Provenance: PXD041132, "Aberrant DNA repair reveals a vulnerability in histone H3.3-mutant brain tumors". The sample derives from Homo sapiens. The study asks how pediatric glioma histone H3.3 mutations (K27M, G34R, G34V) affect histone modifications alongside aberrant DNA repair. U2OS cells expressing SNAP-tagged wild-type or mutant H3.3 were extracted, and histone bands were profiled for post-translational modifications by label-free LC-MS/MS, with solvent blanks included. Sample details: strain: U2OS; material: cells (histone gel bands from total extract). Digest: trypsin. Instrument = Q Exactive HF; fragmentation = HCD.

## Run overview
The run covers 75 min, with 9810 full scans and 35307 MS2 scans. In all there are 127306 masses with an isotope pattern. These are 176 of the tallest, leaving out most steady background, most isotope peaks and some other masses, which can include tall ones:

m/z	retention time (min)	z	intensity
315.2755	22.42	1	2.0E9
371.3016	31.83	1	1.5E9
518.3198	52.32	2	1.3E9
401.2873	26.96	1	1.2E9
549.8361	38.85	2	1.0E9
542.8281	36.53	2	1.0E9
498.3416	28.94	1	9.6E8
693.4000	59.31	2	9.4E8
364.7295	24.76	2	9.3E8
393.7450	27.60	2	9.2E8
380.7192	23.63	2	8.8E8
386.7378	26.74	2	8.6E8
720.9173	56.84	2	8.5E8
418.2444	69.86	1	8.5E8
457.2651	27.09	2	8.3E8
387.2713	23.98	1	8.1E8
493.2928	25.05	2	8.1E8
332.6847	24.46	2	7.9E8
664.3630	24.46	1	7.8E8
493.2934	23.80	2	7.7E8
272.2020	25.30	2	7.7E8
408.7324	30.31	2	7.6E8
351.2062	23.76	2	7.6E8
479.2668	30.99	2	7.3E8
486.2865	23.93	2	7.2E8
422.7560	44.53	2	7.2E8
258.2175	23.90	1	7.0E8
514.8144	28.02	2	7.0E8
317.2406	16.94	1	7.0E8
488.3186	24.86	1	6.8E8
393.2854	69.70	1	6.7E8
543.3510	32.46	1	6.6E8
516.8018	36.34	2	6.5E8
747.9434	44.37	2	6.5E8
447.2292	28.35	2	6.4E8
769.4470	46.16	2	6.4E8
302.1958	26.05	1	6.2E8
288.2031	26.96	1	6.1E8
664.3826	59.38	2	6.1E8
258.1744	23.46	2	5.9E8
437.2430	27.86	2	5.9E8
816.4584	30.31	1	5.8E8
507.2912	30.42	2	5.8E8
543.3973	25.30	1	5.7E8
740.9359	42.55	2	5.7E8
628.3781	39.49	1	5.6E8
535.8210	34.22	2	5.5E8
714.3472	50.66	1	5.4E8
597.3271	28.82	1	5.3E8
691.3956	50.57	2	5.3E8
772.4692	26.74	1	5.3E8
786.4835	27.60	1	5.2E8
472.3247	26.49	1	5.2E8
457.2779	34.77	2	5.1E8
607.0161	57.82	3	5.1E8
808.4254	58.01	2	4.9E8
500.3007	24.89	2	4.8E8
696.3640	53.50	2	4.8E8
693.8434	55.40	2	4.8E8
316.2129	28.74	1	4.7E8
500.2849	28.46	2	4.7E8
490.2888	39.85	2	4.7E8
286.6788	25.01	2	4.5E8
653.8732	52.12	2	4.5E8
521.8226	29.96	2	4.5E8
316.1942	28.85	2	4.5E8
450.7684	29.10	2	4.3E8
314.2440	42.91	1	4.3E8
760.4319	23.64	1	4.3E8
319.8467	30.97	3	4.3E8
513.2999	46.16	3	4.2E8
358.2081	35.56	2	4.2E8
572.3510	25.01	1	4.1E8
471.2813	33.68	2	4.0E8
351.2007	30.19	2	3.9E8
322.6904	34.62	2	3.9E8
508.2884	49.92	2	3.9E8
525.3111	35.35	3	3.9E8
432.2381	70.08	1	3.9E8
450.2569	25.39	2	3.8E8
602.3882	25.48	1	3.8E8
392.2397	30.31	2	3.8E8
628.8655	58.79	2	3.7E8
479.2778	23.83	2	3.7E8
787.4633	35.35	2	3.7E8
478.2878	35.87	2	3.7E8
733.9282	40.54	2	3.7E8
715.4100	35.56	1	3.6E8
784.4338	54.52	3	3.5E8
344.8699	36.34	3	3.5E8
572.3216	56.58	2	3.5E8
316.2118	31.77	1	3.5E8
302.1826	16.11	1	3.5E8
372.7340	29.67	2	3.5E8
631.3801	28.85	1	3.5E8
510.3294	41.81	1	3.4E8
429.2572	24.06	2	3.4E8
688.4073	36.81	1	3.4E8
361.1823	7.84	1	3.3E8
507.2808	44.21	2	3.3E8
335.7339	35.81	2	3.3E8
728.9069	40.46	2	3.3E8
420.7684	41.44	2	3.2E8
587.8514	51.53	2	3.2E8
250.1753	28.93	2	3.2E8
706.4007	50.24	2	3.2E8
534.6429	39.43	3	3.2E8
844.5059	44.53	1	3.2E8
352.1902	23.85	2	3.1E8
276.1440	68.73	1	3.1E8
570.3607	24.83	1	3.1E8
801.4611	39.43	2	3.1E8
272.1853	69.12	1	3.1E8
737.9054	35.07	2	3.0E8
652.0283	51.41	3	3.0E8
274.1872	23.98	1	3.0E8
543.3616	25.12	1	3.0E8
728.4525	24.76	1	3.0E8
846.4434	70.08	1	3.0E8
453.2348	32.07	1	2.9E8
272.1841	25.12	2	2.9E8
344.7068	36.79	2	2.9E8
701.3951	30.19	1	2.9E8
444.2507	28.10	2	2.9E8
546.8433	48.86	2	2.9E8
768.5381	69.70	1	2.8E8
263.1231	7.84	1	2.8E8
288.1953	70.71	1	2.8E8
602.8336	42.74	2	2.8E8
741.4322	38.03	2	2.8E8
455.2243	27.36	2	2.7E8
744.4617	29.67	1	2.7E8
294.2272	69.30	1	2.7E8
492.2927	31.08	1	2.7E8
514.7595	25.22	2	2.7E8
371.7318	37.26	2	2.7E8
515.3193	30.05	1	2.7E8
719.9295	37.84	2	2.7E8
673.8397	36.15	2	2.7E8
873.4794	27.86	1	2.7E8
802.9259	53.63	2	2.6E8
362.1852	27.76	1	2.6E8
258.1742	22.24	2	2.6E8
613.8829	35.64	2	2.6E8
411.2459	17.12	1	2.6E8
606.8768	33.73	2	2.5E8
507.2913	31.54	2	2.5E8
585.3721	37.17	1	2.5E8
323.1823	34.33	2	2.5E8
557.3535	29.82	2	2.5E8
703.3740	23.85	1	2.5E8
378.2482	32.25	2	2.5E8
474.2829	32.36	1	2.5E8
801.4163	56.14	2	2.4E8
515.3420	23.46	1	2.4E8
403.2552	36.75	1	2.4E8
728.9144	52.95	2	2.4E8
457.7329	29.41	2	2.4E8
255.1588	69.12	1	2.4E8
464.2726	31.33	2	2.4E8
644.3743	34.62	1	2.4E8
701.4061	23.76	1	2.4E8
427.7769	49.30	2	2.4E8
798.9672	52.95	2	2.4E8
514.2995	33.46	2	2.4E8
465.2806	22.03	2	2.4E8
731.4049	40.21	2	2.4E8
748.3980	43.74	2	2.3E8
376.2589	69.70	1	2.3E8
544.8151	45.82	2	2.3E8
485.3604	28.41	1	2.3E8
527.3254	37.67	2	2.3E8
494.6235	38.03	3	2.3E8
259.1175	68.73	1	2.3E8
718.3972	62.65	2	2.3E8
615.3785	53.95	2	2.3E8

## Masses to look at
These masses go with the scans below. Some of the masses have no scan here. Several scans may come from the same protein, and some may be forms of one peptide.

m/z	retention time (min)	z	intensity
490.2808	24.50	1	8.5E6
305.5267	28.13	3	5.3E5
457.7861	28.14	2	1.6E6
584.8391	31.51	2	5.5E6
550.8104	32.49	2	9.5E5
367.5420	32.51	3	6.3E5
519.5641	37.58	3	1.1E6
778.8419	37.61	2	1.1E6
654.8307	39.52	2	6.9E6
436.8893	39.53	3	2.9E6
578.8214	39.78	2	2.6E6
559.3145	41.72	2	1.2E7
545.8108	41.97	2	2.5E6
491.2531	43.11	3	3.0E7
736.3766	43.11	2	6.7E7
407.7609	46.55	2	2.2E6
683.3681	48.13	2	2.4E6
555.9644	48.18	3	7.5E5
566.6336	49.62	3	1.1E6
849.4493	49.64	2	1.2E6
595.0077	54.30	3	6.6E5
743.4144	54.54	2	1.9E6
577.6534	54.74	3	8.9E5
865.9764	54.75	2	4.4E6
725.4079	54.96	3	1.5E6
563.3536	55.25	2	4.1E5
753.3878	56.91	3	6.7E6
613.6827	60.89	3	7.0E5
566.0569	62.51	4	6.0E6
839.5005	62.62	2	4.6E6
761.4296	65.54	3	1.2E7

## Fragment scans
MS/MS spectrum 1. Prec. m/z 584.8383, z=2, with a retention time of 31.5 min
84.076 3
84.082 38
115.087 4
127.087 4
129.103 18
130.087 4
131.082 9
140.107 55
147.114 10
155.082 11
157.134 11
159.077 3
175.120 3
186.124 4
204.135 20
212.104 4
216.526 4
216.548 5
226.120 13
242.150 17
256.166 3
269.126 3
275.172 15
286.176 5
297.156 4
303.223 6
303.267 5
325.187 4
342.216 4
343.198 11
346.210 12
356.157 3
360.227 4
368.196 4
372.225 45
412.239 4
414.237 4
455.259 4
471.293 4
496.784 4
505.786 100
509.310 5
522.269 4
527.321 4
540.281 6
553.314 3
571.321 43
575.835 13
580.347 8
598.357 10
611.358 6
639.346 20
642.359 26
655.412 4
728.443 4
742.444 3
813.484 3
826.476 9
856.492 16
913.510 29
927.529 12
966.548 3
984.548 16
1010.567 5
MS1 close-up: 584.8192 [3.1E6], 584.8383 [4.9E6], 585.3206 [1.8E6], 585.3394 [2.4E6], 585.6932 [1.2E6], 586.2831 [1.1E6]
Putative peptide: K(prop)GTK(prop)APQAAGK
Certainty: 0.90
Source protein: Obg-like ATPase 1 (OLA1, Q9NTK5)
What each peak is: y1 at 147.11, y2 at 204.14, y3 at 275.17, y4 at 346.21, y6 at 571.32, y7 at 642.36, y8 at 826.48, y9 at 927.53, y10 at 984.55, b2 at 242.15, b3 at 343.20, b4 at 527.32, b5 at 598.36, b7 2+ at 412.24, y1-H2O at 129.10, y1-NH3 at 130.09, y2-H2O at 186.12, y9-H2O 2+ at 455.26, y10-H2O at 966.55, b3-H2O at 325.19, b4-H2O at 509.31, b5-H2O at 580.35, a1 at 157.13, precursor-H2O 2+ at 575.84, int APQ at 297.16, int APQA at 368.20, int GTK(prop)A at 414.24, K-NH3 immonium at 84.08

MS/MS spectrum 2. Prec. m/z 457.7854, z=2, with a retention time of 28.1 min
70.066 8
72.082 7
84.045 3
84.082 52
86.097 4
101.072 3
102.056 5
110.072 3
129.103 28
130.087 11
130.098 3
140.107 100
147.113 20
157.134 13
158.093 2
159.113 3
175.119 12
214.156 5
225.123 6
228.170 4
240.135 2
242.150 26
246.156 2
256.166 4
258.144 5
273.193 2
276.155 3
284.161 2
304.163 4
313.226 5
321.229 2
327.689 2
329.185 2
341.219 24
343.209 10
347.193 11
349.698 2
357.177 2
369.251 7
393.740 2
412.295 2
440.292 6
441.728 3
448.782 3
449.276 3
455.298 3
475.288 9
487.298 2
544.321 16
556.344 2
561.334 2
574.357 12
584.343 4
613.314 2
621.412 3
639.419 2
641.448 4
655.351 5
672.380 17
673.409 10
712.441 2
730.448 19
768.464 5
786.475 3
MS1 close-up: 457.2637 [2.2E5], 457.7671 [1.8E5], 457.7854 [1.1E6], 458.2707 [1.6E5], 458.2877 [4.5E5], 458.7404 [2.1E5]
Putative peptide: K(prop)GVVKAEK
Certainty: 0.85
Other contenders: (prop)-KGVVKAEK (0.05)
Localization is not certain.
Source protein: High mobility group protein B1 (HMGB1, P09429) (or a close relative)
What each peak is, taking the likeliest candidate: y1 at 147.11, y2 at 276.16, y3 at 347.19, y4 at 475.29, y5 at 574.36, y7 at 730.45, b2 at 242.15, b3 at 341.22, b4 at 440.29, b6 at 639.42, b7 at 768.46, y1-H2O at 129.10, y1-NH3 at 130.09, y2-H2O at 258.14, y3-H2O at 329.19, y5-H2O at 556.34, y7-H2O at 712.44, b2-NH3 at 225.12, b6-H2O at 621.41, a1 at 157.13, a2 at 214.16, a3 at 313.23, a4 at 412.30, precursor-H2O 2+ at 448.78, precursor-NH3 2+ at 449.28, int GVV at 256.17, V immonium at 72.08, E-H2O immonium at 84.05, K-NH3 immonium at 84.08, E immonium at 102.06

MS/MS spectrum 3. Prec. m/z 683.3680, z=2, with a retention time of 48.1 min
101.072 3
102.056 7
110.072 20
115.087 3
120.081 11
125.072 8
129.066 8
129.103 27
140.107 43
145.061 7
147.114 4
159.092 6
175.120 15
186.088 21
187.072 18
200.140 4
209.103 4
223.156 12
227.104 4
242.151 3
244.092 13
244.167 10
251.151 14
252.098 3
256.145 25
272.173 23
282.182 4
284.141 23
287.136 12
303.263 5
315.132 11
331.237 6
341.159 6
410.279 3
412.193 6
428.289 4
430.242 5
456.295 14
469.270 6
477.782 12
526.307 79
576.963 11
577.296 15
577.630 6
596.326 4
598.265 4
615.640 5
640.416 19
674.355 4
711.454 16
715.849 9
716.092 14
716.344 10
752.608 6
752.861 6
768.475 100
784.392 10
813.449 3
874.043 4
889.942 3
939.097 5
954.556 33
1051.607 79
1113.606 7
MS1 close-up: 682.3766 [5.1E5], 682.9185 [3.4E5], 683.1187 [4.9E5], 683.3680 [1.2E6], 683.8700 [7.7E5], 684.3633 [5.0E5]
Putative peptide: AGGEPWGAK(prop)K(prop)PR
Certainty: 0.90
Source protein: Cell cycle and apoptosis regulator protein 2 (CCAR2, Q8N163)
What each peak is: y1 at 175.12, y2 at 272.17, y3 at 456.30, y4 at 640.42, y5 at 711.45, y6 at 768.48, y7 at 954.56, y7 2+ at 477.78, y8 at 1051.61, y8 2+ at 526.31, b2 at 129.07, b3 at 186.09, b4 at 315.13, b6 at 598.27, y7-NH3 2+ at 469.27, a2 at 101.07, a4 at 287.14, int GE at 187.07, int EP at 227.10, int GGE at 244.09, int PW-CO at 256.15, int K(prop)P at 282.18, int PW at 284.14, E immonium at 102.06, W immonium at 159.09

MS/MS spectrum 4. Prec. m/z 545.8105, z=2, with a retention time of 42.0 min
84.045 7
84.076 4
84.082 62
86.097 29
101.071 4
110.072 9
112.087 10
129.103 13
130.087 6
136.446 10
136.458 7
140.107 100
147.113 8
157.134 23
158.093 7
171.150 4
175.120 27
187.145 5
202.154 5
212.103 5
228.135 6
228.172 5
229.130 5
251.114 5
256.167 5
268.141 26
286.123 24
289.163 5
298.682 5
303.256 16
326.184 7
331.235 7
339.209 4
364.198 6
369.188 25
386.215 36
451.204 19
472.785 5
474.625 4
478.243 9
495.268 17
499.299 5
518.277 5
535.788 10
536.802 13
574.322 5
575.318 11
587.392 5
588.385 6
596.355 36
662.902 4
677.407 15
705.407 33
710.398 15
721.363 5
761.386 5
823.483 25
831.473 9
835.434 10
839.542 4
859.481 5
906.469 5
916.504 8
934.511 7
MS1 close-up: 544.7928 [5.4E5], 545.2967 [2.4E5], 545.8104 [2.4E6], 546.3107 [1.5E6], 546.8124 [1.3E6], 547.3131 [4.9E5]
Putative peptide: (pyro)-QRINPLPGGR
Certainty: 0.99
Source protein: Cell cycle and apoptosis regulator protein 2 (CCAR2, Q8N163)
What each peak is: y1 at 175.12, y3 at 289.16, y4 at 386.22, y5 at 499.30, y6 at 596.36, y6 2+ at 298.68, y7 at 710.40, y8 at 823.48, b2 at 268.14, b4 at 495.27, b6 at 705.41, b8 at 859.48, b9 at 916.50, y1-NH3 at 158.09, y4-NH3 at 369.19, b2-NH3 at 251.11, b3-NH3 at 364.20, b4-NH3 at 478.24, a1 at 84.05, a6 at 677.41, precursor-H2O 2+ at 536.80, int NP at 212.10, int IN at 228.14, L/I immonium at 86.10, Q immonium at 101.07, R-NH3 immonium at 112.09

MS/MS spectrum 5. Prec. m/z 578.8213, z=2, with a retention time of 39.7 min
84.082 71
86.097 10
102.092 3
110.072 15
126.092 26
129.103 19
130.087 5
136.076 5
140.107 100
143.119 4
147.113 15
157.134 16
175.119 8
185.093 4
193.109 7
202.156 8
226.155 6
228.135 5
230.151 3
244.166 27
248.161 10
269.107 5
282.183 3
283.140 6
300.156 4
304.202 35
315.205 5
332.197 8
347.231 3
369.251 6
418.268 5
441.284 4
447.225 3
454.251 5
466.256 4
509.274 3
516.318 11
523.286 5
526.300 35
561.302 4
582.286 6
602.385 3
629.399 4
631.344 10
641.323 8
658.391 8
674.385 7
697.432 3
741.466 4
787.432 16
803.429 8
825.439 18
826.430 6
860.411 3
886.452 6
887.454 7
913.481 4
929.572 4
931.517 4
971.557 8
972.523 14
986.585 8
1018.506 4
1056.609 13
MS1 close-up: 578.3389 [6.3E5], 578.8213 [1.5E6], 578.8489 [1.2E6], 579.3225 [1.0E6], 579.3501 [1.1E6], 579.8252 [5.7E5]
Putative peptide: K(prop)FK(prop)DPNAPK
Certainty: 0.90
Source protein: High mobility group protein B1 (HMGB1, P09429) (or a close relative)
What each peak is: y1 at 147.11, y2 at 244.17, y3 at 315.21, y5 at 526.30, y6 at 641.32, y7 at 825.44, y8 at 972.52, b2 at 332.20, b3 at 516.32, b4 at 631.34, b7 at 913.48, y1-H2O at 129.10, y1-NH3 at 130.09, y2-H2O at 226.16, y5-NH3 at 509.27, a1 at 157.13, a2 at 304.20, int PNA at 283.14, int FK(prop)D at 447.23, K-NH3 immonium at 84.08

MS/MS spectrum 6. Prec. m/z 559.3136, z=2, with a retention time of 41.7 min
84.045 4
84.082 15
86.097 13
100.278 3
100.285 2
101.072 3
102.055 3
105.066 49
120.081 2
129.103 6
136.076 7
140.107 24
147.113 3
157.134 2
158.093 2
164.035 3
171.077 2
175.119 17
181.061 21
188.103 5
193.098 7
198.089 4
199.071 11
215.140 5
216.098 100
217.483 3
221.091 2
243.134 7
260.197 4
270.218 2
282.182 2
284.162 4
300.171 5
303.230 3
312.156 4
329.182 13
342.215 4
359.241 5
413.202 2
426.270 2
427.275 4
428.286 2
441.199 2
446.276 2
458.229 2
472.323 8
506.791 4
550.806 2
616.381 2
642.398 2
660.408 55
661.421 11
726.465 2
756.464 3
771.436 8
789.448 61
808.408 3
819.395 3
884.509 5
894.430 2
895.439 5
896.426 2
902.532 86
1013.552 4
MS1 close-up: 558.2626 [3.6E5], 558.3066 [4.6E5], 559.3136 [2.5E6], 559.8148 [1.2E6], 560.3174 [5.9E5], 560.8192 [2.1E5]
Putative peptide: SQLETSLK(prop)R
Certainty: 0.90
Source protein: Aflatoxin B1 aldehyde reductase member 2 (AKR7A2, O43488) (or a close relative)
What each peak is: y1 at 175.12, y2 at 359.24, y3 at 472.32, y5 at 660.41, y6 at 789.45, y7 at 902.53, b2 at 216.10, b3 at 329.18, b4 at 458.23, y1-NH3 at 158.09, y2-NH3 at 342.22, y5-H2O at 642.40, y6-H2O at 771.44, y8-H2O 2+ at 506.79, b2-H2O at 198.09, b2-NH3 at 199.07, b3-NH3 at 312.16, b4-NH3 at 441.20, a2 at 188.10, precursor-NH3 2+ at 550.81, int LE-CO at 215.14, int LE at 243.13, E-H2O immonium at 84.05, L/I immonium at 86.10, Q immonium at 101.07, E immonium at 102.06

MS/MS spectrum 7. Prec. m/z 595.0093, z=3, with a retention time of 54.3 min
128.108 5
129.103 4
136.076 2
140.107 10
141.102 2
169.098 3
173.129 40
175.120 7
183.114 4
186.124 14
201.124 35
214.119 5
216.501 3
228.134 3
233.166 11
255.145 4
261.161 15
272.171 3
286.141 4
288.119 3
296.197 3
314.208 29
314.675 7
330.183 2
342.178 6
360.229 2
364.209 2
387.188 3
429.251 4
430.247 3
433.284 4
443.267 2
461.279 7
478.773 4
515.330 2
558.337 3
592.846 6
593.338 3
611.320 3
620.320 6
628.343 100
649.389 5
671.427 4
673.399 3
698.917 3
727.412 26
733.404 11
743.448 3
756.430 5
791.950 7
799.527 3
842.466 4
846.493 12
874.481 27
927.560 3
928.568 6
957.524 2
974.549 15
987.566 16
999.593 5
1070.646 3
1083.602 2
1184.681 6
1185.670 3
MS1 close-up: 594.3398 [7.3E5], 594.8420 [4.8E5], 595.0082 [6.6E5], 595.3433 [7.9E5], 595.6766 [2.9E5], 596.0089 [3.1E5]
Putative peptide: VTADVINAAEKLQVVGR
Certainty: 0.99
Source protein: D-3-phosphoglycerate dehydrogenase (PHGDH, O43175)
What each peak is: y1 at 175.12, y5 at 558.34, y6 at 671.43, y7 at 799.53, y8 at 928.57, y9 at 999.59, y10 at 1070.65, y11 at 1184.68, y11 2+ at 592.85, y12 2+ at 649.39, y13 2+ at 698.92, y14 2+ at 756.43, y15 2+ at 791.95, y16 2+ at 842.47, b2 at 201.12, b4 at 387.19, b2-H2O at 183.11, a2 at 173.13, int ADV at 286.14, int TAD at 288.12
Probable co-eluting peptide: SILFVPTSAPR (2+, m/z 594.34): y2 at 272.17, b3 at 314.21, b4 at 461.28, y6 at 628.34, y7 at 727.41, y8 at 874.48, y9 at 987.57

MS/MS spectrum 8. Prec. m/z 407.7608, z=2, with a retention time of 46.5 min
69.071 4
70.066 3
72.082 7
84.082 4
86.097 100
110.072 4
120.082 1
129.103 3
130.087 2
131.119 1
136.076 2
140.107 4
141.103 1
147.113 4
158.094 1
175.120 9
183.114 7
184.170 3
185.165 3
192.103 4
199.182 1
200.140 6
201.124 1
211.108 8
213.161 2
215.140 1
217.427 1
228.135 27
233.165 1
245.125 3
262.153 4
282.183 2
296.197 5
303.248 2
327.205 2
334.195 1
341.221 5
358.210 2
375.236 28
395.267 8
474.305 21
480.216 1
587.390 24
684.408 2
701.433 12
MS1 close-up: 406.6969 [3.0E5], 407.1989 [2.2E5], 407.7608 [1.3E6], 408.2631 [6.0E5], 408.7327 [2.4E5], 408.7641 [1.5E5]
Putative peptide: INLVLSR
Certainty: 0.99
Source protein: Dihydrofolate reductase (DHFR, P00374) (or a close relative)
What each peak is: y1 at 175.12, y2 at 262.15, y3 at 375.24, y4 at 474.31, y5 at 587.39, y6 at 701.43, b2 at 228.14, b3 at 341.22, y1-NH3 at 158.09, y2-NH3 at 245.13, y3-NH3 at 358.21, y6-NH3 at 684.41, b2-NH3 at 211.11, a2 at 200.14, int LS-H2O at 183.11, int LV-CO at 185.17, int LS at 201.12, int LV at 213.16, int NLV at 327.21, V immonium at 72.08, L/I immonium at 86.10

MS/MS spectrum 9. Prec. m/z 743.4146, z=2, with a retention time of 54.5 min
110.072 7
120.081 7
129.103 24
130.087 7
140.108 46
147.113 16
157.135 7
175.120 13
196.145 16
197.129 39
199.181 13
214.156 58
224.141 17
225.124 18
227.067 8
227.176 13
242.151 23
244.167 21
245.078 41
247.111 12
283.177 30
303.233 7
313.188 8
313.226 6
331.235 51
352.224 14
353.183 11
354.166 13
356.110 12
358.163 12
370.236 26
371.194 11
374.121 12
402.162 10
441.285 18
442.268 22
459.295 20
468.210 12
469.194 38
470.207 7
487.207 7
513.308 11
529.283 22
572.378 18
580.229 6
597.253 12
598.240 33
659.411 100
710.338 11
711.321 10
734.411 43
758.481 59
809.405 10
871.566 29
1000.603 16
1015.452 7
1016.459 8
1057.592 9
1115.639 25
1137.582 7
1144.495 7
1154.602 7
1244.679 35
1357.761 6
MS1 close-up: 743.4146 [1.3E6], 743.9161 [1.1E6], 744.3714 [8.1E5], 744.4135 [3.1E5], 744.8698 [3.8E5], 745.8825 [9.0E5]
Putative peptide: QLEDELVSLQK(prop)K
Certainty: 0.90
Source protein: Tropomyosin alpha-1 chain (TPM1, P09493)
What each peak is: y1 at 147.11, y2 at 331.24, y3 at 459.30, y4 at 572.38, y5 at 659.41, y6 at 758.48, y7 at 871.57, y8 at 1000.60, y9 at 1115.64, y10 at 1244.68, y11 at 1357.76, b2 at 242.15, b3 at 371.19, y1-H2O at 129.10, y1-NH3 at 130.09, y2-H2O at 313.23, y3-H2O at 441.29, y3-NH3 at 442.27, b2-H2O at 224.14, b2-NH3 at 225.12, b3-H2O at 353.18, b3-NH3 at 354.17, b4-H2O at 468.21, b4-NH3 at 469.19, b5-H2O at 597.25, b5-NH3 at 598.24, b6-H2O at 710.34, b6-NH3 at 711.32, b7-H2O at 809.41, b10-H2O at 1137.58, a2 at 214.16, precursor-H2O 2+ at 734.41, int ED-H2O at 227.07, int ED at 245.08, int QK(prop) at 313.19, int EDE-H2O at 356.11, int LED at 358.16, int EDE at 374.12, int LEDE at 487.21, int SLQK(prop) at 513.31

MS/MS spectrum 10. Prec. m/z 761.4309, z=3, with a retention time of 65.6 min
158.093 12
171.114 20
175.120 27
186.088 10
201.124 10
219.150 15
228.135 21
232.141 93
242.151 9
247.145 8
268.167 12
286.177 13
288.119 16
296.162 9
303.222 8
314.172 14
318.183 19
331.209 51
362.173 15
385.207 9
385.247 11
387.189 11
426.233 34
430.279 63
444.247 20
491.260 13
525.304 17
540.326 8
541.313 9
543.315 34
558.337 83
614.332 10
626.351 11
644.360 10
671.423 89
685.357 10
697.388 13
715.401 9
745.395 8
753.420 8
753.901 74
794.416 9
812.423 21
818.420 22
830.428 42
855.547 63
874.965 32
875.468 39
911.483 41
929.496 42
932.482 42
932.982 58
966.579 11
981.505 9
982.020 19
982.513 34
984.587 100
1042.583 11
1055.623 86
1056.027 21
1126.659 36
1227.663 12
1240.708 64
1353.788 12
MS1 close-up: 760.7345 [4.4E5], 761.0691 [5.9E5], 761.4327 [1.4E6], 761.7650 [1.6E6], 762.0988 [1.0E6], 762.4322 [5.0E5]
Compared with scan 7, this peptide measures about 499.26 Da heavier. Recurring here: that scan's y1, y5 and y6.
Putative peptide: SATK(prop)VTADVINAAEK(prop)LQVVGR
Certainty: 0.90
Source protein: D-3-phosphoglycerate dehydrogenase (PHGDH, O43175)
What each peak is: y1 at 175.12, y2 at 232.14, y3 at 331.21, y4 at 430.28, y5 at 558.34, y6 at 671.42, y7 at 855.55, y8 at 984.59, y9 at 1055.62, y10 at 1126.66, y11 at 1240.71, y12 at 1353.79, b4 at 444.25, b5 at 543.32, b6 at 644.36, b7 at 715.40, b8 at 830.43, b9 at 929.50, b10 at 1042.58, b12 at 1227.66, b12 2+ at 614.33, y1-NH3 at 158.09, y5-NH3 at 541.31, y8-H2O at 966.58, b4-H2O at 426.23, b5-H2O at 525.30, b6-H2O at 626.35, b6-NH3 2+ at 314.17, b7-H2O at 697.39, b8-H2O at 812.42, b9-H2O at 911.48, int NA at 186.09, int VT at 201.12, int IN at 228.14, int LQ at 242.15, int TK(prop)-H2O at 268.17, int TK(prop) at 286.18, int TAD at 288.12, int AEK(prop) at 385.21, int TK(prop)V at 385.25, int VTAD at 387.19

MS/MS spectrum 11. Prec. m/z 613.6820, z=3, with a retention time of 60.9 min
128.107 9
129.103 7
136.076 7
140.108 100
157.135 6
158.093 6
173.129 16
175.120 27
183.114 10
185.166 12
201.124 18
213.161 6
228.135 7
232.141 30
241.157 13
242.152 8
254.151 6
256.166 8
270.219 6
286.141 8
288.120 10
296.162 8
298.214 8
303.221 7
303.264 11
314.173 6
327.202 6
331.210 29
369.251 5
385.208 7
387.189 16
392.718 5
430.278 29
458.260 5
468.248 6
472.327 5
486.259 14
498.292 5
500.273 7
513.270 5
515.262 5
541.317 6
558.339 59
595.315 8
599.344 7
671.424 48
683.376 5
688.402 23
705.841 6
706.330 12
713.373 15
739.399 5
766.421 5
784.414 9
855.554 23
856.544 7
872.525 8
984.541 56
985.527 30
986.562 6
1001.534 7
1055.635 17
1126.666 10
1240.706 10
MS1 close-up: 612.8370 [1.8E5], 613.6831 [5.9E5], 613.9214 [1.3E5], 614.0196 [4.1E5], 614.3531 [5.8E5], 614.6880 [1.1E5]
Against scan 7, this peptide measures about 56.02 Da heavier. Shared peaks include that scan's b2, b4, y1, y5 and y6. Moved by the same mass: scan 7's y7 to 855.55, y9 to 1055.64, y10 to 1126.67, y11 to 1240.71.
Putative peptide: VTADVINAAEK(prop)LQVVGR
Certainty: 0.90
Source protein: D-3-phosphoglycerate dehydrogenase (PHGDH, O43175)
What each peak is: y1 at 175.12, y2 at 232.14, y3 at 331.21, y4 at 430.28, y5 at 558.34, y6 at 671.42, y7 at 855.55, y9 at 1055.64, y10 at 1126.67, y11 at 1240.71, b2 at 201.12, b4 at 387.19, b5 at 486.26, b6 at 599.34, b8 at 784.41, y1-NH3 at 158.09, y5-NH3 at 541.32, b2-H2O at 183.11, b3-H2O at 254.15, b5-H2O at 468.25, b8-H2O at 766.42, a2 at 173.13, a5 at 458.26, int VI-CO at 185.17, int VI at 213.16, int IN at 228.14, int LQ at 242.15, int VVG at 256.17, int K(prop)L-CO at 270.22, int ADV at 286.14, int TAD at 288.12, int EK(prop)-H2O at 296.16, int K(prop)L at 298.21, int EK(prop) at 314.17, int VIN at 327.20, int AEK(prop) at 385.21, int AEK(prop)L at 498.29

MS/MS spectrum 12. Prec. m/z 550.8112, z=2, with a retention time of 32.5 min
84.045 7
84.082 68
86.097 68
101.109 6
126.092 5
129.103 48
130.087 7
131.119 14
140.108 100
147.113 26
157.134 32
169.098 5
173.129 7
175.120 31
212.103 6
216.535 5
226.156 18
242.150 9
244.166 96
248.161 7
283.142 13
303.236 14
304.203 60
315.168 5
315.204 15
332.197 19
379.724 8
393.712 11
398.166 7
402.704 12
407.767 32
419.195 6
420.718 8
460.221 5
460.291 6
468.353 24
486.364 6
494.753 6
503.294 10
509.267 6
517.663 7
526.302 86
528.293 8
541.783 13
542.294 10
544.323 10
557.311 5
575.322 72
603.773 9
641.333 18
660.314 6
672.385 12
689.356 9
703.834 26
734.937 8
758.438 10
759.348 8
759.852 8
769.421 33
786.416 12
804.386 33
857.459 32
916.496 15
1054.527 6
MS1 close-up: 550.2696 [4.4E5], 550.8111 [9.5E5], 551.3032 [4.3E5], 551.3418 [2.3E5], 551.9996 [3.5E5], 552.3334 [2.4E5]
Against scan 5, the neutral mass is about 56.02 Da lighter. Shared peaks include scan 5's b2, y1, y2, y3, y5 and y6. Shifted by that mass: that scan's b3 to 460.29, b4 to 575.32, b7 to 857.46, y7 to 769.42, y8 to 916.50.
Putative peptide: K(prop)FKDPNAPK
Certainty: 0.85
Other contenders: (prop)-KFKDPNAPK (0.05)
Localization is not certain.
Source protein: High mobility group protein B1 (HMGB1, P09429) (or a close relative)
What each peak is, taking the likeliest candidate: y1 at 147.11, y2 at 244.17, y3 at 315.20, y5 at 526.30, y6 at 641.33, y7 at 769.42, y8 at 916.50, b2 at 332.20, b3 at 460.29, b4 at 575.32, b5 at 672.39, b6 at 786.42, b6 2+ at 393.71, b7 at 857.46, y1-H2O at 129.10, y1-NH3 at 130.09, y2-H2O at 226.16, y5-NH3 at 509.27, b2-NH3 at 315.17, b4-H2O at 557.31, b7-NH3 2+ at 420.72, a1 at 157.13, a2 at 304.20, precursor-NH3 2+ at 542.29, int AP at 169.10, int PN at 212.10, int PNA at 283.14, int DPNA at 398.17, K-NH3 immonium at 84.08, K immonium at 101.11

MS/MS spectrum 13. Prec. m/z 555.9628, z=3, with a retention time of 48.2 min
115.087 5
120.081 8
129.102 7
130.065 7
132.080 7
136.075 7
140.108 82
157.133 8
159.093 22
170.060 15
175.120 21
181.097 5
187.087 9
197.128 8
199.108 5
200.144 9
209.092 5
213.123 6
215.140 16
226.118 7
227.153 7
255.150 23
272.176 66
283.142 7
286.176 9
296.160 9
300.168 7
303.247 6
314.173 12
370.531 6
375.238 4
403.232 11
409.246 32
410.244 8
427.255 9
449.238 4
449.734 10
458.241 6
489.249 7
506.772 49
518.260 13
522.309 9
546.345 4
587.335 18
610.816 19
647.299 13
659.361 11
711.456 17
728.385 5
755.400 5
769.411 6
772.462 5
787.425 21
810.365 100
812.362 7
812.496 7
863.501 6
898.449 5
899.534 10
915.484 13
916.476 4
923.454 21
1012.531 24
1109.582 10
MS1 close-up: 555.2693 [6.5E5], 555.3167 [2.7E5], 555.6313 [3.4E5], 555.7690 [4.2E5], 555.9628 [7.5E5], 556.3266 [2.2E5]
Putative peptide: ELK(prop)EPPQGAHFLSR with an M+1 precursor
Certainty: 0.90
Source protein: Dihydrofolate reductase (DHFR, P00374)
What each peak is: y1 at 175.12, y3 at 375.24, y4 at 522.31, y5 at 659.36, y7 at 787.43, y8 at 915.48, y8 2+ at 458.24, y9 at 1012.53, y9 2+ at 506.77, y10 at 1109.58, b3 at 427.26, y7-H2O at 769.41, y8-NH3 at 898.45, y8-H2O 2+ at 449.24, y8-NH3 2+ at 449.73, y11-H2O 2+ at 610.82, b3-H2O at 409.25, a2 at 215.14, int PQG at 283.14, F immonium at 120.08

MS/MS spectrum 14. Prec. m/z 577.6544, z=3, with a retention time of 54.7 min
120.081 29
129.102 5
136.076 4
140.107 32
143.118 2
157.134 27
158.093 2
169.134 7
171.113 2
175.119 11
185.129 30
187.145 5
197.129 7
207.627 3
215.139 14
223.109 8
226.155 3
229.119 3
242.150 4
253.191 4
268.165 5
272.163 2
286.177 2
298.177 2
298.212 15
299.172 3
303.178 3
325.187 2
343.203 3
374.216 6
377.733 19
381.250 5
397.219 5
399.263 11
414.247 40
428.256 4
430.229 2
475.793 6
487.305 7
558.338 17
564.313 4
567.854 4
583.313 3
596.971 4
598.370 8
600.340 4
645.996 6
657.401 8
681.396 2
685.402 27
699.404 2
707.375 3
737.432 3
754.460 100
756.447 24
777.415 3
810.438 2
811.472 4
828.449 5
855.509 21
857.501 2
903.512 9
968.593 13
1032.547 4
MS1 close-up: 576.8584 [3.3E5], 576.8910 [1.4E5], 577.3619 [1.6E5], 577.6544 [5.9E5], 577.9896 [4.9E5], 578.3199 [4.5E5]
Putative peptide: STGK(prop)GIVEFASK(prop)PAAR
Certainty: 0.85
Source protein: Splicing factor, proline- and glutamine-rich (SFPQ, P23246)
What each peak is: y1 at 175.12, y4 at 414.25, y4 2+ at 207.63, y5 at 598.37, y6 at 685.40, y6 2+ at 343.20, y7 at 756.45, y8 at 903.51, y9 at 1032.55, b4 at 430.23, b6 at 600.34, b7 at 699.40, b8 at 828.45, y1-NH3 at 158.09, y4-NH3 at 397.22, b6-NH3 at 583.31, b7-H2O at 681.40, b8-H2O at 810.44, int GK(prop)G at 299.17, F immonium at 120.08

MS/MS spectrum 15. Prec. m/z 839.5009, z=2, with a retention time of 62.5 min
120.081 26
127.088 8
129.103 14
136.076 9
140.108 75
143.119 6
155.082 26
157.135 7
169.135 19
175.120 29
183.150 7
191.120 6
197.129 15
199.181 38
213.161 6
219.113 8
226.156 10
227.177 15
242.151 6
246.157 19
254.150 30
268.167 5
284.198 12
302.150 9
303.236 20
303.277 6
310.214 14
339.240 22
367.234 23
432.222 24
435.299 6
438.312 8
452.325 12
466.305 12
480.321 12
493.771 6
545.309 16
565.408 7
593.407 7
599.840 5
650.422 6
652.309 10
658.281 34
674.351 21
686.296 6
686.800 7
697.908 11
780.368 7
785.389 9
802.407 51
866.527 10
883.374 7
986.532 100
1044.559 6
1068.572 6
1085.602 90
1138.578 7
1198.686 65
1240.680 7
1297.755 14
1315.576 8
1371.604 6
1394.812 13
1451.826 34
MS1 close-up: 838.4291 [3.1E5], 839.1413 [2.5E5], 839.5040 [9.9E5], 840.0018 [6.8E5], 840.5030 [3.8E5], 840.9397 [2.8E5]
Putative peptide: LLGPVLVK(prop)QELGEAR
Certainty: 0.90
Source protein: Prefoldin subunit 6 (PFDN6, O15212)
What each peak is: y1 at 175.12, y2 at 246.16, y4 at 432.22, y5 at 545.31, y6 at 674.35, y7 at 802.41, y8 at 986.53, y8 2+ at 493.77, y9 at 1085.60, y10 at 1198.69, y11 at 1297.76, y12 at 1394.81, y12 2+ at 697.91, y13 at 1451.83, b2 at 227.18, b3 at 284.20, b5 at 480.32, b6 at 593.41, y7-NH3 at 785.39, y9-NH3 at 1068.57, a2 at 199.18, a5 at 452.33, a6 at 565.41, int GP-CO at 127.09, int GP at 155.08, int PV-CO at 169.14, int PV at 197.13, int VL at 213.16, int GPV at 254.15, int LGP at 268.17, int PVL at 310.21, int LGPV at 367.23

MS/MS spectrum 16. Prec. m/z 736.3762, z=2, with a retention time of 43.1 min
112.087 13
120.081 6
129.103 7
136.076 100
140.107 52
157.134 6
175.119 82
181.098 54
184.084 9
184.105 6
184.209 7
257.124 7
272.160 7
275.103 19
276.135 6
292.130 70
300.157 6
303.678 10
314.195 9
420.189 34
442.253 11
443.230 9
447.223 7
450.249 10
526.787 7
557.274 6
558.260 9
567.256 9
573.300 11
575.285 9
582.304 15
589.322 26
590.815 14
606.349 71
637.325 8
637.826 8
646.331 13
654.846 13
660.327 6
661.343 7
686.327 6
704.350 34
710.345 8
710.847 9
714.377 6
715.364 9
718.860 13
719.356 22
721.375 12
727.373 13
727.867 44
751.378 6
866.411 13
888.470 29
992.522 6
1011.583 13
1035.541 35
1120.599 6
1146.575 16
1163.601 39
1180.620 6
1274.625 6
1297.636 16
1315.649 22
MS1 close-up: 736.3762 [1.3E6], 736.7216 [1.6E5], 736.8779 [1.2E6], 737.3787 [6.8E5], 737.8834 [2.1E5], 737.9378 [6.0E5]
Putative peptide: YQQFK(prop)DFQRR
Certainty: 0.90
Source protein: Spliceosome RNA helicase DDX39B (DDX39B, Q13838) (or a close relative)
What each peak is: y1 at 175.12, y4 at 606.35, y5 at 721.38, y7 2+ at 526.79, y8 at 1180.62, y8 2+ at 590.82, y9 2+ at 654.85, b2 at 292.13, b3 at 420.19, b4 at 567.26, b5 at 751.38, b6 at 866.41, b9 at 1297.64, y2-NH3 at 314.20, y3-NH3 at 442.25, y4-NH3 at 589.32, y5-NH3 at 704.35, y6-NH3 at 888.47, y7-NH3 at 1035.54, y8-NH3 at 1163.60, y8-NH3 2+ at 582.30, y9-NH3 2+ at 646.33, b2-NH3 at 275.10, precursor-H2O 2+ at 727.37, precursor-NH3 2+ at 727.87, int QQ at 257.12, int K(prop)D-CO at 272.16, int QF at 276.14, int K(prop)D at 300.16, int FK(prop)D at 447.22, int QFK(prop)D at 575.29, R-NH3 immonium at 112.09, F immonium at 120.08, Y immonium at 136.08

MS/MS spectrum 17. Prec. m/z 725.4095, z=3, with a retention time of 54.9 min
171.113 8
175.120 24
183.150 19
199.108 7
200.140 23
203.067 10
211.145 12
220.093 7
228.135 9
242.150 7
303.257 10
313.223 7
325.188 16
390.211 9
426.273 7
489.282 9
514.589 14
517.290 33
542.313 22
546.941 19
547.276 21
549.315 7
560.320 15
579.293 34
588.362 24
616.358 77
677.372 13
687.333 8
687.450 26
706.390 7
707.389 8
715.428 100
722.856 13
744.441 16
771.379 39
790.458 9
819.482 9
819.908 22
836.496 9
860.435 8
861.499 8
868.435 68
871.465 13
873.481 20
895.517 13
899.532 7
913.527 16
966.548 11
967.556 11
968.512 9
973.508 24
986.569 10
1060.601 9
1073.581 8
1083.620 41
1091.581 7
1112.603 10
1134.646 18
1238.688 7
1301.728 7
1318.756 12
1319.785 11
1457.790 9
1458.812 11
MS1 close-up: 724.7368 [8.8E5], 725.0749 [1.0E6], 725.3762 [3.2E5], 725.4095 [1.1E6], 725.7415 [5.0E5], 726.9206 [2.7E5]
Putative peptide: IQHAVQLATEPLEK(prop)AVQSR
Certainty: 0.90
Source protein: Cysteine--tRNA ligase, cytoplasmic (CARS1, P49589)
What each peak is: y1 at 175.12, y3 at 390.21, y4 at 489.28, y5 at 560.32, y6 at 744.44, y7 at 873.48, y8 at 986.57, y9 at 1083.62, y9 2+ at 542.31, b2 at 242.15, b5 at 549.32, b6 at 677.37, b7 at 790.46, b8 at 861.50, b10 at 1091.58, b12 at 1301.73, b10-H2O at 1073.58

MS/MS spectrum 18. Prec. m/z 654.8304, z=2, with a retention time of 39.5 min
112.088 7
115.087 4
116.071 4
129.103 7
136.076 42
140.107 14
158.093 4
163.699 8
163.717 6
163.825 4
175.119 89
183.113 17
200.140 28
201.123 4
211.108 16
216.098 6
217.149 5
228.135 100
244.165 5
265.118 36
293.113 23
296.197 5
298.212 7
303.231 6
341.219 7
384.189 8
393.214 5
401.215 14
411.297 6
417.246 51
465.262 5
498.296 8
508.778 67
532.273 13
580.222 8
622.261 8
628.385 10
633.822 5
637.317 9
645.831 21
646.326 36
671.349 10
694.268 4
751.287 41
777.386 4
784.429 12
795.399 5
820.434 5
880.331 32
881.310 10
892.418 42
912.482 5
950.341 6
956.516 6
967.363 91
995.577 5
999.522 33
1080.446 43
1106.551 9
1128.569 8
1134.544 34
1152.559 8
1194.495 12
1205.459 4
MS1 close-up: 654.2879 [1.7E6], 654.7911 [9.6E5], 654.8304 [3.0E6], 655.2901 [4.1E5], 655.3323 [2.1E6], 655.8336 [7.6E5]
Putative peptide: YESQLRDLER
Certainty: 0.99
Source protein: Prefoldin subunit 6 (PFDN6, O15212)
What each peak is: y1 at 175.12, y3 at 417.25, y4 at 532.27, y7 2+ at 465.26, y8 2+ at 508.78, b2 at 293.11, b6 at 777.39, b7 at 892.42, b9 at 1134.54, y1-NH3 at 158.09, y5-NH3 at 671.35, y6-NH3 at 784.43, y8-NH3 at 999.52, y9-NH3 at 1128.57, a2 at 265.12, a9 at 1106.55, precursor-H2O 2+ at 645.83, int SQ at 216.10, R-NH3 immonium at 112.09, Y immonium at 136.08

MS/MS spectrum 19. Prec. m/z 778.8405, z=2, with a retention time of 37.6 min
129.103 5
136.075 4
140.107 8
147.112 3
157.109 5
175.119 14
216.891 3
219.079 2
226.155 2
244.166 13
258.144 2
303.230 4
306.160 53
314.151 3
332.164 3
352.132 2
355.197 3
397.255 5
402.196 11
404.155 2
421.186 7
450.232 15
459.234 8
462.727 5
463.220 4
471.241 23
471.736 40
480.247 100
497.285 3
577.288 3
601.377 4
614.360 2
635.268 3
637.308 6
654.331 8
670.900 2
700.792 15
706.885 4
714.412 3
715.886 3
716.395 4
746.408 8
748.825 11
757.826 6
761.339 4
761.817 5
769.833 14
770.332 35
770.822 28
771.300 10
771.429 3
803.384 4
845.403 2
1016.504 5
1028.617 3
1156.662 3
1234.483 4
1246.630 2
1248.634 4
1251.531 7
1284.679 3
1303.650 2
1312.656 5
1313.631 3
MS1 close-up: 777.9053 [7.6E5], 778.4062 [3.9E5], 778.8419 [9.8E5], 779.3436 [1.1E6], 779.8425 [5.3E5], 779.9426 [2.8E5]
Putative peptide: MGYMDPRERDMR
Certainty: 0.98
Source protein: Splicing factor, proline- and glutamine-rich (SFPQ, P23246)
What each peak is: y1 at 175.12, y2 at 306.16, y3 at 421.19, y4 at 577.29, y7 2+ at 480.25, b3 at 352.13, b10 at 1251.53, y1-H2O at 157.11, y6-NH3 at 845.40, y7-H2O 2+ at 471.24, y7-NH3 2+ at 471.74, precursor-H2O 2+ at 769.83, precursor-NH3 2+ at 770.33, int PRERD at 654.33, Y immonium at 136.08

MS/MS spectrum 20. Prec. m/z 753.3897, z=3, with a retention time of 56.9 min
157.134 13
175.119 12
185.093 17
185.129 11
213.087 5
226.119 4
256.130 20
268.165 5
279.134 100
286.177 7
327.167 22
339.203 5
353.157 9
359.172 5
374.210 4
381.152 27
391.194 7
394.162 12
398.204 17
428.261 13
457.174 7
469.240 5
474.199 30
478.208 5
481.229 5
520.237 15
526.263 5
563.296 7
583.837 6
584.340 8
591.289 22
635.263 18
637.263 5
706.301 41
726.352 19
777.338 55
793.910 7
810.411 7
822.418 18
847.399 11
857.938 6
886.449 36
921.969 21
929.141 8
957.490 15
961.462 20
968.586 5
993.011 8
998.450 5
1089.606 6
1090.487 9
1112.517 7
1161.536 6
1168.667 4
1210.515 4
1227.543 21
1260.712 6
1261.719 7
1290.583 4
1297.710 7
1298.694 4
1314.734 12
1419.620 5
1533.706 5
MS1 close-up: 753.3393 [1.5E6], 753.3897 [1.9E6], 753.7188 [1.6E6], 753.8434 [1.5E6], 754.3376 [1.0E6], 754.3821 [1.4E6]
Putative peptide: LATALQKLEEAEK(prop)AADESER
Certainty: 0.90
Source protein: Tropomyosin alpha-1 chain (TPM1, P09493) (or a close relative)
What each peak is: y1 at 175.12, y3 at 391.19, y4 at 520.24, y5 at 635.26, y6 at 706.30, y7 at 777.34, y8 at 961.46, y8 2+ at 481.23, y9 at 1090.49, y10 at 1161.54, y11 at 1290.58, y12 at 1419.62, b2 at 185.13, b3 at 286.18, b9 at 968.59, b11 at 1168.67, b12 at 1297.71, b3-H2O at 268.17, b4-H2O at 339.20, a2 at 157.13

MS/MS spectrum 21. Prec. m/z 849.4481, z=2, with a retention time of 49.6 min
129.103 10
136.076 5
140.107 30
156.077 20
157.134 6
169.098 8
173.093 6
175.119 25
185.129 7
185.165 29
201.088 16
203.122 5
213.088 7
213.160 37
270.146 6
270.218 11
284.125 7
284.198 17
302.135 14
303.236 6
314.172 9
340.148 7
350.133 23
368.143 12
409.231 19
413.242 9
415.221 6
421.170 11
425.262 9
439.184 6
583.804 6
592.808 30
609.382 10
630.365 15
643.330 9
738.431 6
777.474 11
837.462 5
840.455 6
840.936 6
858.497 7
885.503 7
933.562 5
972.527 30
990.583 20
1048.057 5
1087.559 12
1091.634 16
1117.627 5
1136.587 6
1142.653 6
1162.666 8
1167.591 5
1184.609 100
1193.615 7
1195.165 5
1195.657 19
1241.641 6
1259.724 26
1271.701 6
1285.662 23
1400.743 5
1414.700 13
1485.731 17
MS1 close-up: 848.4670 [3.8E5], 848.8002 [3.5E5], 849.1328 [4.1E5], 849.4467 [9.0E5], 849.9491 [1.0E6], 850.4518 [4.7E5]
Putative peptide: VLAETPDSFEK(prop)HIR
Certainty: 0.90
Source protein: Nuclear pore complex protein Nup88 (NUP88, Q99567)
What each peak is: y1 at 175.12, y3 at 425.26, y4 at 609.38, y5 at 738.43, y6 at 885.50, y7 at 972.53, y8 at 1087.56, y9 at 1184.61, y9 2+ at 592.81, y10 at 1285.66, y10 2+ at 643.33, y11 at 1414.70, y12 at 1485.73, b2 at 213.16, b3 at 284.20, b4 at 413.24, y9-NH3 at 1167.59, y9-H2O 2+ at 583.80, a2 at 185.17, precursor-H2O 2+ at 840.46, precursor-NH3 2+ at 840.94, int LA-CO at 157.13, int AE-CO at 173.09, int LA at 185.13, int AE at 201.09, int PD at 213.09, int AET-H2O at 284.13, int AET at 302.14, int EK(prop) at 314.17, int DSF at 350.13, int LAET at 415.22

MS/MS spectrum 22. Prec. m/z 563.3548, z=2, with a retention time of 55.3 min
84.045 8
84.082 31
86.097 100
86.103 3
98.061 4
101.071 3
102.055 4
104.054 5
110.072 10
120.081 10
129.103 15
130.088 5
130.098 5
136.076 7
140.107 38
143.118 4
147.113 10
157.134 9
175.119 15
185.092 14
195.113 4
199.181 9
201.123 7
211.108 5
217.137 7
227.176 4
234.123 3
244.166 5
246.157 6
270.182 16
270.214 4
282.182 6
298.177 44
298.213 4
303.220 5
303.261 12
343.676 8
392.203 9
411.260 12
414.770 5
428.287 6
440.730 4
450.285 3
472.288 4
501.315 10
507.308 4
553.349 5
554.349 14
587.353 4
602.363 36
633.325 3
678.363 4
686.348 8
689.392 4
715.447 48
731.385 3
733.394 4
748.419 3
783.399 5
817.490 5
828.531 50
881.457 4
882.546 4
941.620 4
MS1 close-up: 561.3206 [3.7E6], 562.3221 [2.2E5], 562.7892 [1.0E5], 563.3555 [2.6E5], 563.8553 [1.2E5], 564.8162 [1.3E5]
Putative peptide: (ac)-AAILLTTRPK
Certainty: 0.99
Source protein: Zinc finger protein 92 homolog (ZFP92, A6NM28)
What each peak is: y1 at 147.11, y2 at 244.17, y4 at 501.32, y5 at 602.36, y6 at 715.45, y7 at 828.53, y7 2+ at 414.77, y8 at 941.62, b2 at 185.09, b3 at 298.18, b4 at 411.26, b8 at 882.55, y1-H2O at 129.10, y1-NH3 at 130.09, a3 at 270.18, precursor-H2O 2+ at 554.35, int IL-CO at 199.18, int IL at 227.18, int AIL at 298.21, int LTTR at 472.29, K-NH3 immonium at 84.08, L/I immonium at 86.10

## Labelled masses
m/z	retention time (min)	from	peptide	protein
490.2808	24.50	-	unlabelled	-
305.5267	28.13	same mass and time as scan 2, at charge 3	K(prop)GVVKAEK (site uncertain)	HMGB1 (or a close relative)
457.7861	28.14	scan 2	K(prop)GVVKAEK (site uncertain)	HMGB1 (or a close relative)
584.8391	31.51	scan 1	K(prop)GTK(prop)APQAAGK	OLA1
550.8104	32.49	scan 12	K(prop)FKDPNAPK (site uncertain)	HMGB1 (or a close relative)
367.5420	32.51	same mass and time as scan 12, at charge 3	K(prop)FKDPNAPK (site uncertain)	HMGB1 (or a close relative)
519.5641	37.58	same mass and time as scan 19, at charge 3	MGYMDPRERDMR	SFPQ
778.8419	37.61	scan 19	MGYMDPRERDMR	SFPQ
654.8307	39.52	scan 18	YESQLRDLER	PFDN6
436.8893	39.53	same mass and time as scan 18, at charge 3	YESQLRDLER	PFDN6
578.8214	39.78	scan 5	K(prop)FK(prop)DPNAPK	HMGB1 (or a close relative)
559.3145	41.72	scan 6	SQLETSLK(prop)R	AKR7A2 (or a close relative)
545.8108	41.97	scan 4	(pyro)-QRINPLPGGR	CCAR2
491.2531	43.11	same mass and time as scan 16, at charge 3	YQQFK(prop)DFQRR	DDX39B (or a close relative)
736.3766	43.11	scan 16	YQQFK(prop)DFQRR	DDX39B (or a close relative)
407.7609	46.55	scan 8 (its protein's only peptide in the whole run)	INLVLSR	DHFR (or a close relative) (rests on one peptide)
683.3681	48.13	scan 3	AGGEPWGAK(prop)K(prop)PR	CCAR2
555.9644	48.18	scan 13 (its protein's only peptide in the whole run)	ELK(prop)EPPQGAHFLSR with an M+1 precursor	DHFR (rests on one peptide)
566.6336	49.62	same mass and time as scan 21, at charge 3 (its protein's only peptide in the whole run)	VLAETPDSFEK(prop)HIR	NUP88 (rests on one peptide)
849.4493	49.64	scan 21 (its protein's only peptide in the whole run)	VLAETPDSFEK(prop)HIR	NUP88 (rests on one peptide)
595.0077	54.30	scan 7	VTADVINAAEKLQVVGR	PHGDH
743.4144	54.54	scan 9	QLEDELVSLQK(prop)K	TPM1
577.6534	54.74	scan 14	STGK(prop)GIVEFASK(prop)PAAR	SFPQ
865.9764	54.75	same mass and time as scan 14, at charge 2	STGK(prop)GIVEFASK(prop)PAAR	SFPQ
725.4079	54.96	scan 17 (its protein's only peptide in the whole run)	IQHAVQLATEPLEK(prop)AVQSR	CARS1 (rests on one peptide)
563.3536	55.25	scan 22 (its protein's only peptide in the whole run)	(ac)-AAILLTTRPK	ZFP92 (rests on one peptide)
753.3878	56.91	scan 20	LATALQKLEEAEK(prop)AADESER	TPM1 (or a close relative)
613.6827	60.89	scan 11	VTADVINAAEK(prop)LQVVGR	PHGDH
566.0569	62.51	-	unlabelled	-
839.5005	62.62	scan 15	LLGPVLVK(prop)QELGEAR	PFDN6
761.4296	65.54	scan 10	SATK(prop)VTADVINAAEK(prop)LQVVGR	PHGDH

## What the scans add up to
- Scans 2, 5 and 12: 2 peptides of High mobility group protein B1 (HMGB1, P09429). These scans cover residues 88-96 and 173-180 of its 215 residues. Each could also come from a close relative.
- Scans 3 and 4: 2 peptides of Cell cycle and apoptosis regulator protein 2 (CCAR2, Q8N163). These scans cover residues 7-16 and 207-218 of its 923 residues.
- Scans 7, 10 and 11: 2 peptides of D-3-phosphoglycerate dehydrogenase (PHGDH, O43175). These scans cover residues 55-75 of its 533 residues.
- Scans 8 and 13: 2 peptides of Dihydrofolate reductase (DHFR, P00374). These scans cover residues 72-92 of its 187 residues. 1 of the peptides could also come from a close relative.
- Scans 9 and 20: 2 peptides of Tropomyosin alpha-1 chain (TPM1, P09493). These scans cover residues 38-49 and 106-125 of its 284 residues. 1 of the peptides could also come from a close relative.
- Scans 14 and 19: 2 peptides of Splicing factor, proline- and glutamine-rich (SFPQ, P23246). These scans cover residues 410-425 and 600-611 of its 707 residues.
- Scans 15 and 18: 2 peptides of Prefoldin subunit 6 (PFDN6, O15212). These scans cover residues 59-73 and 90-99 of its 129 residues.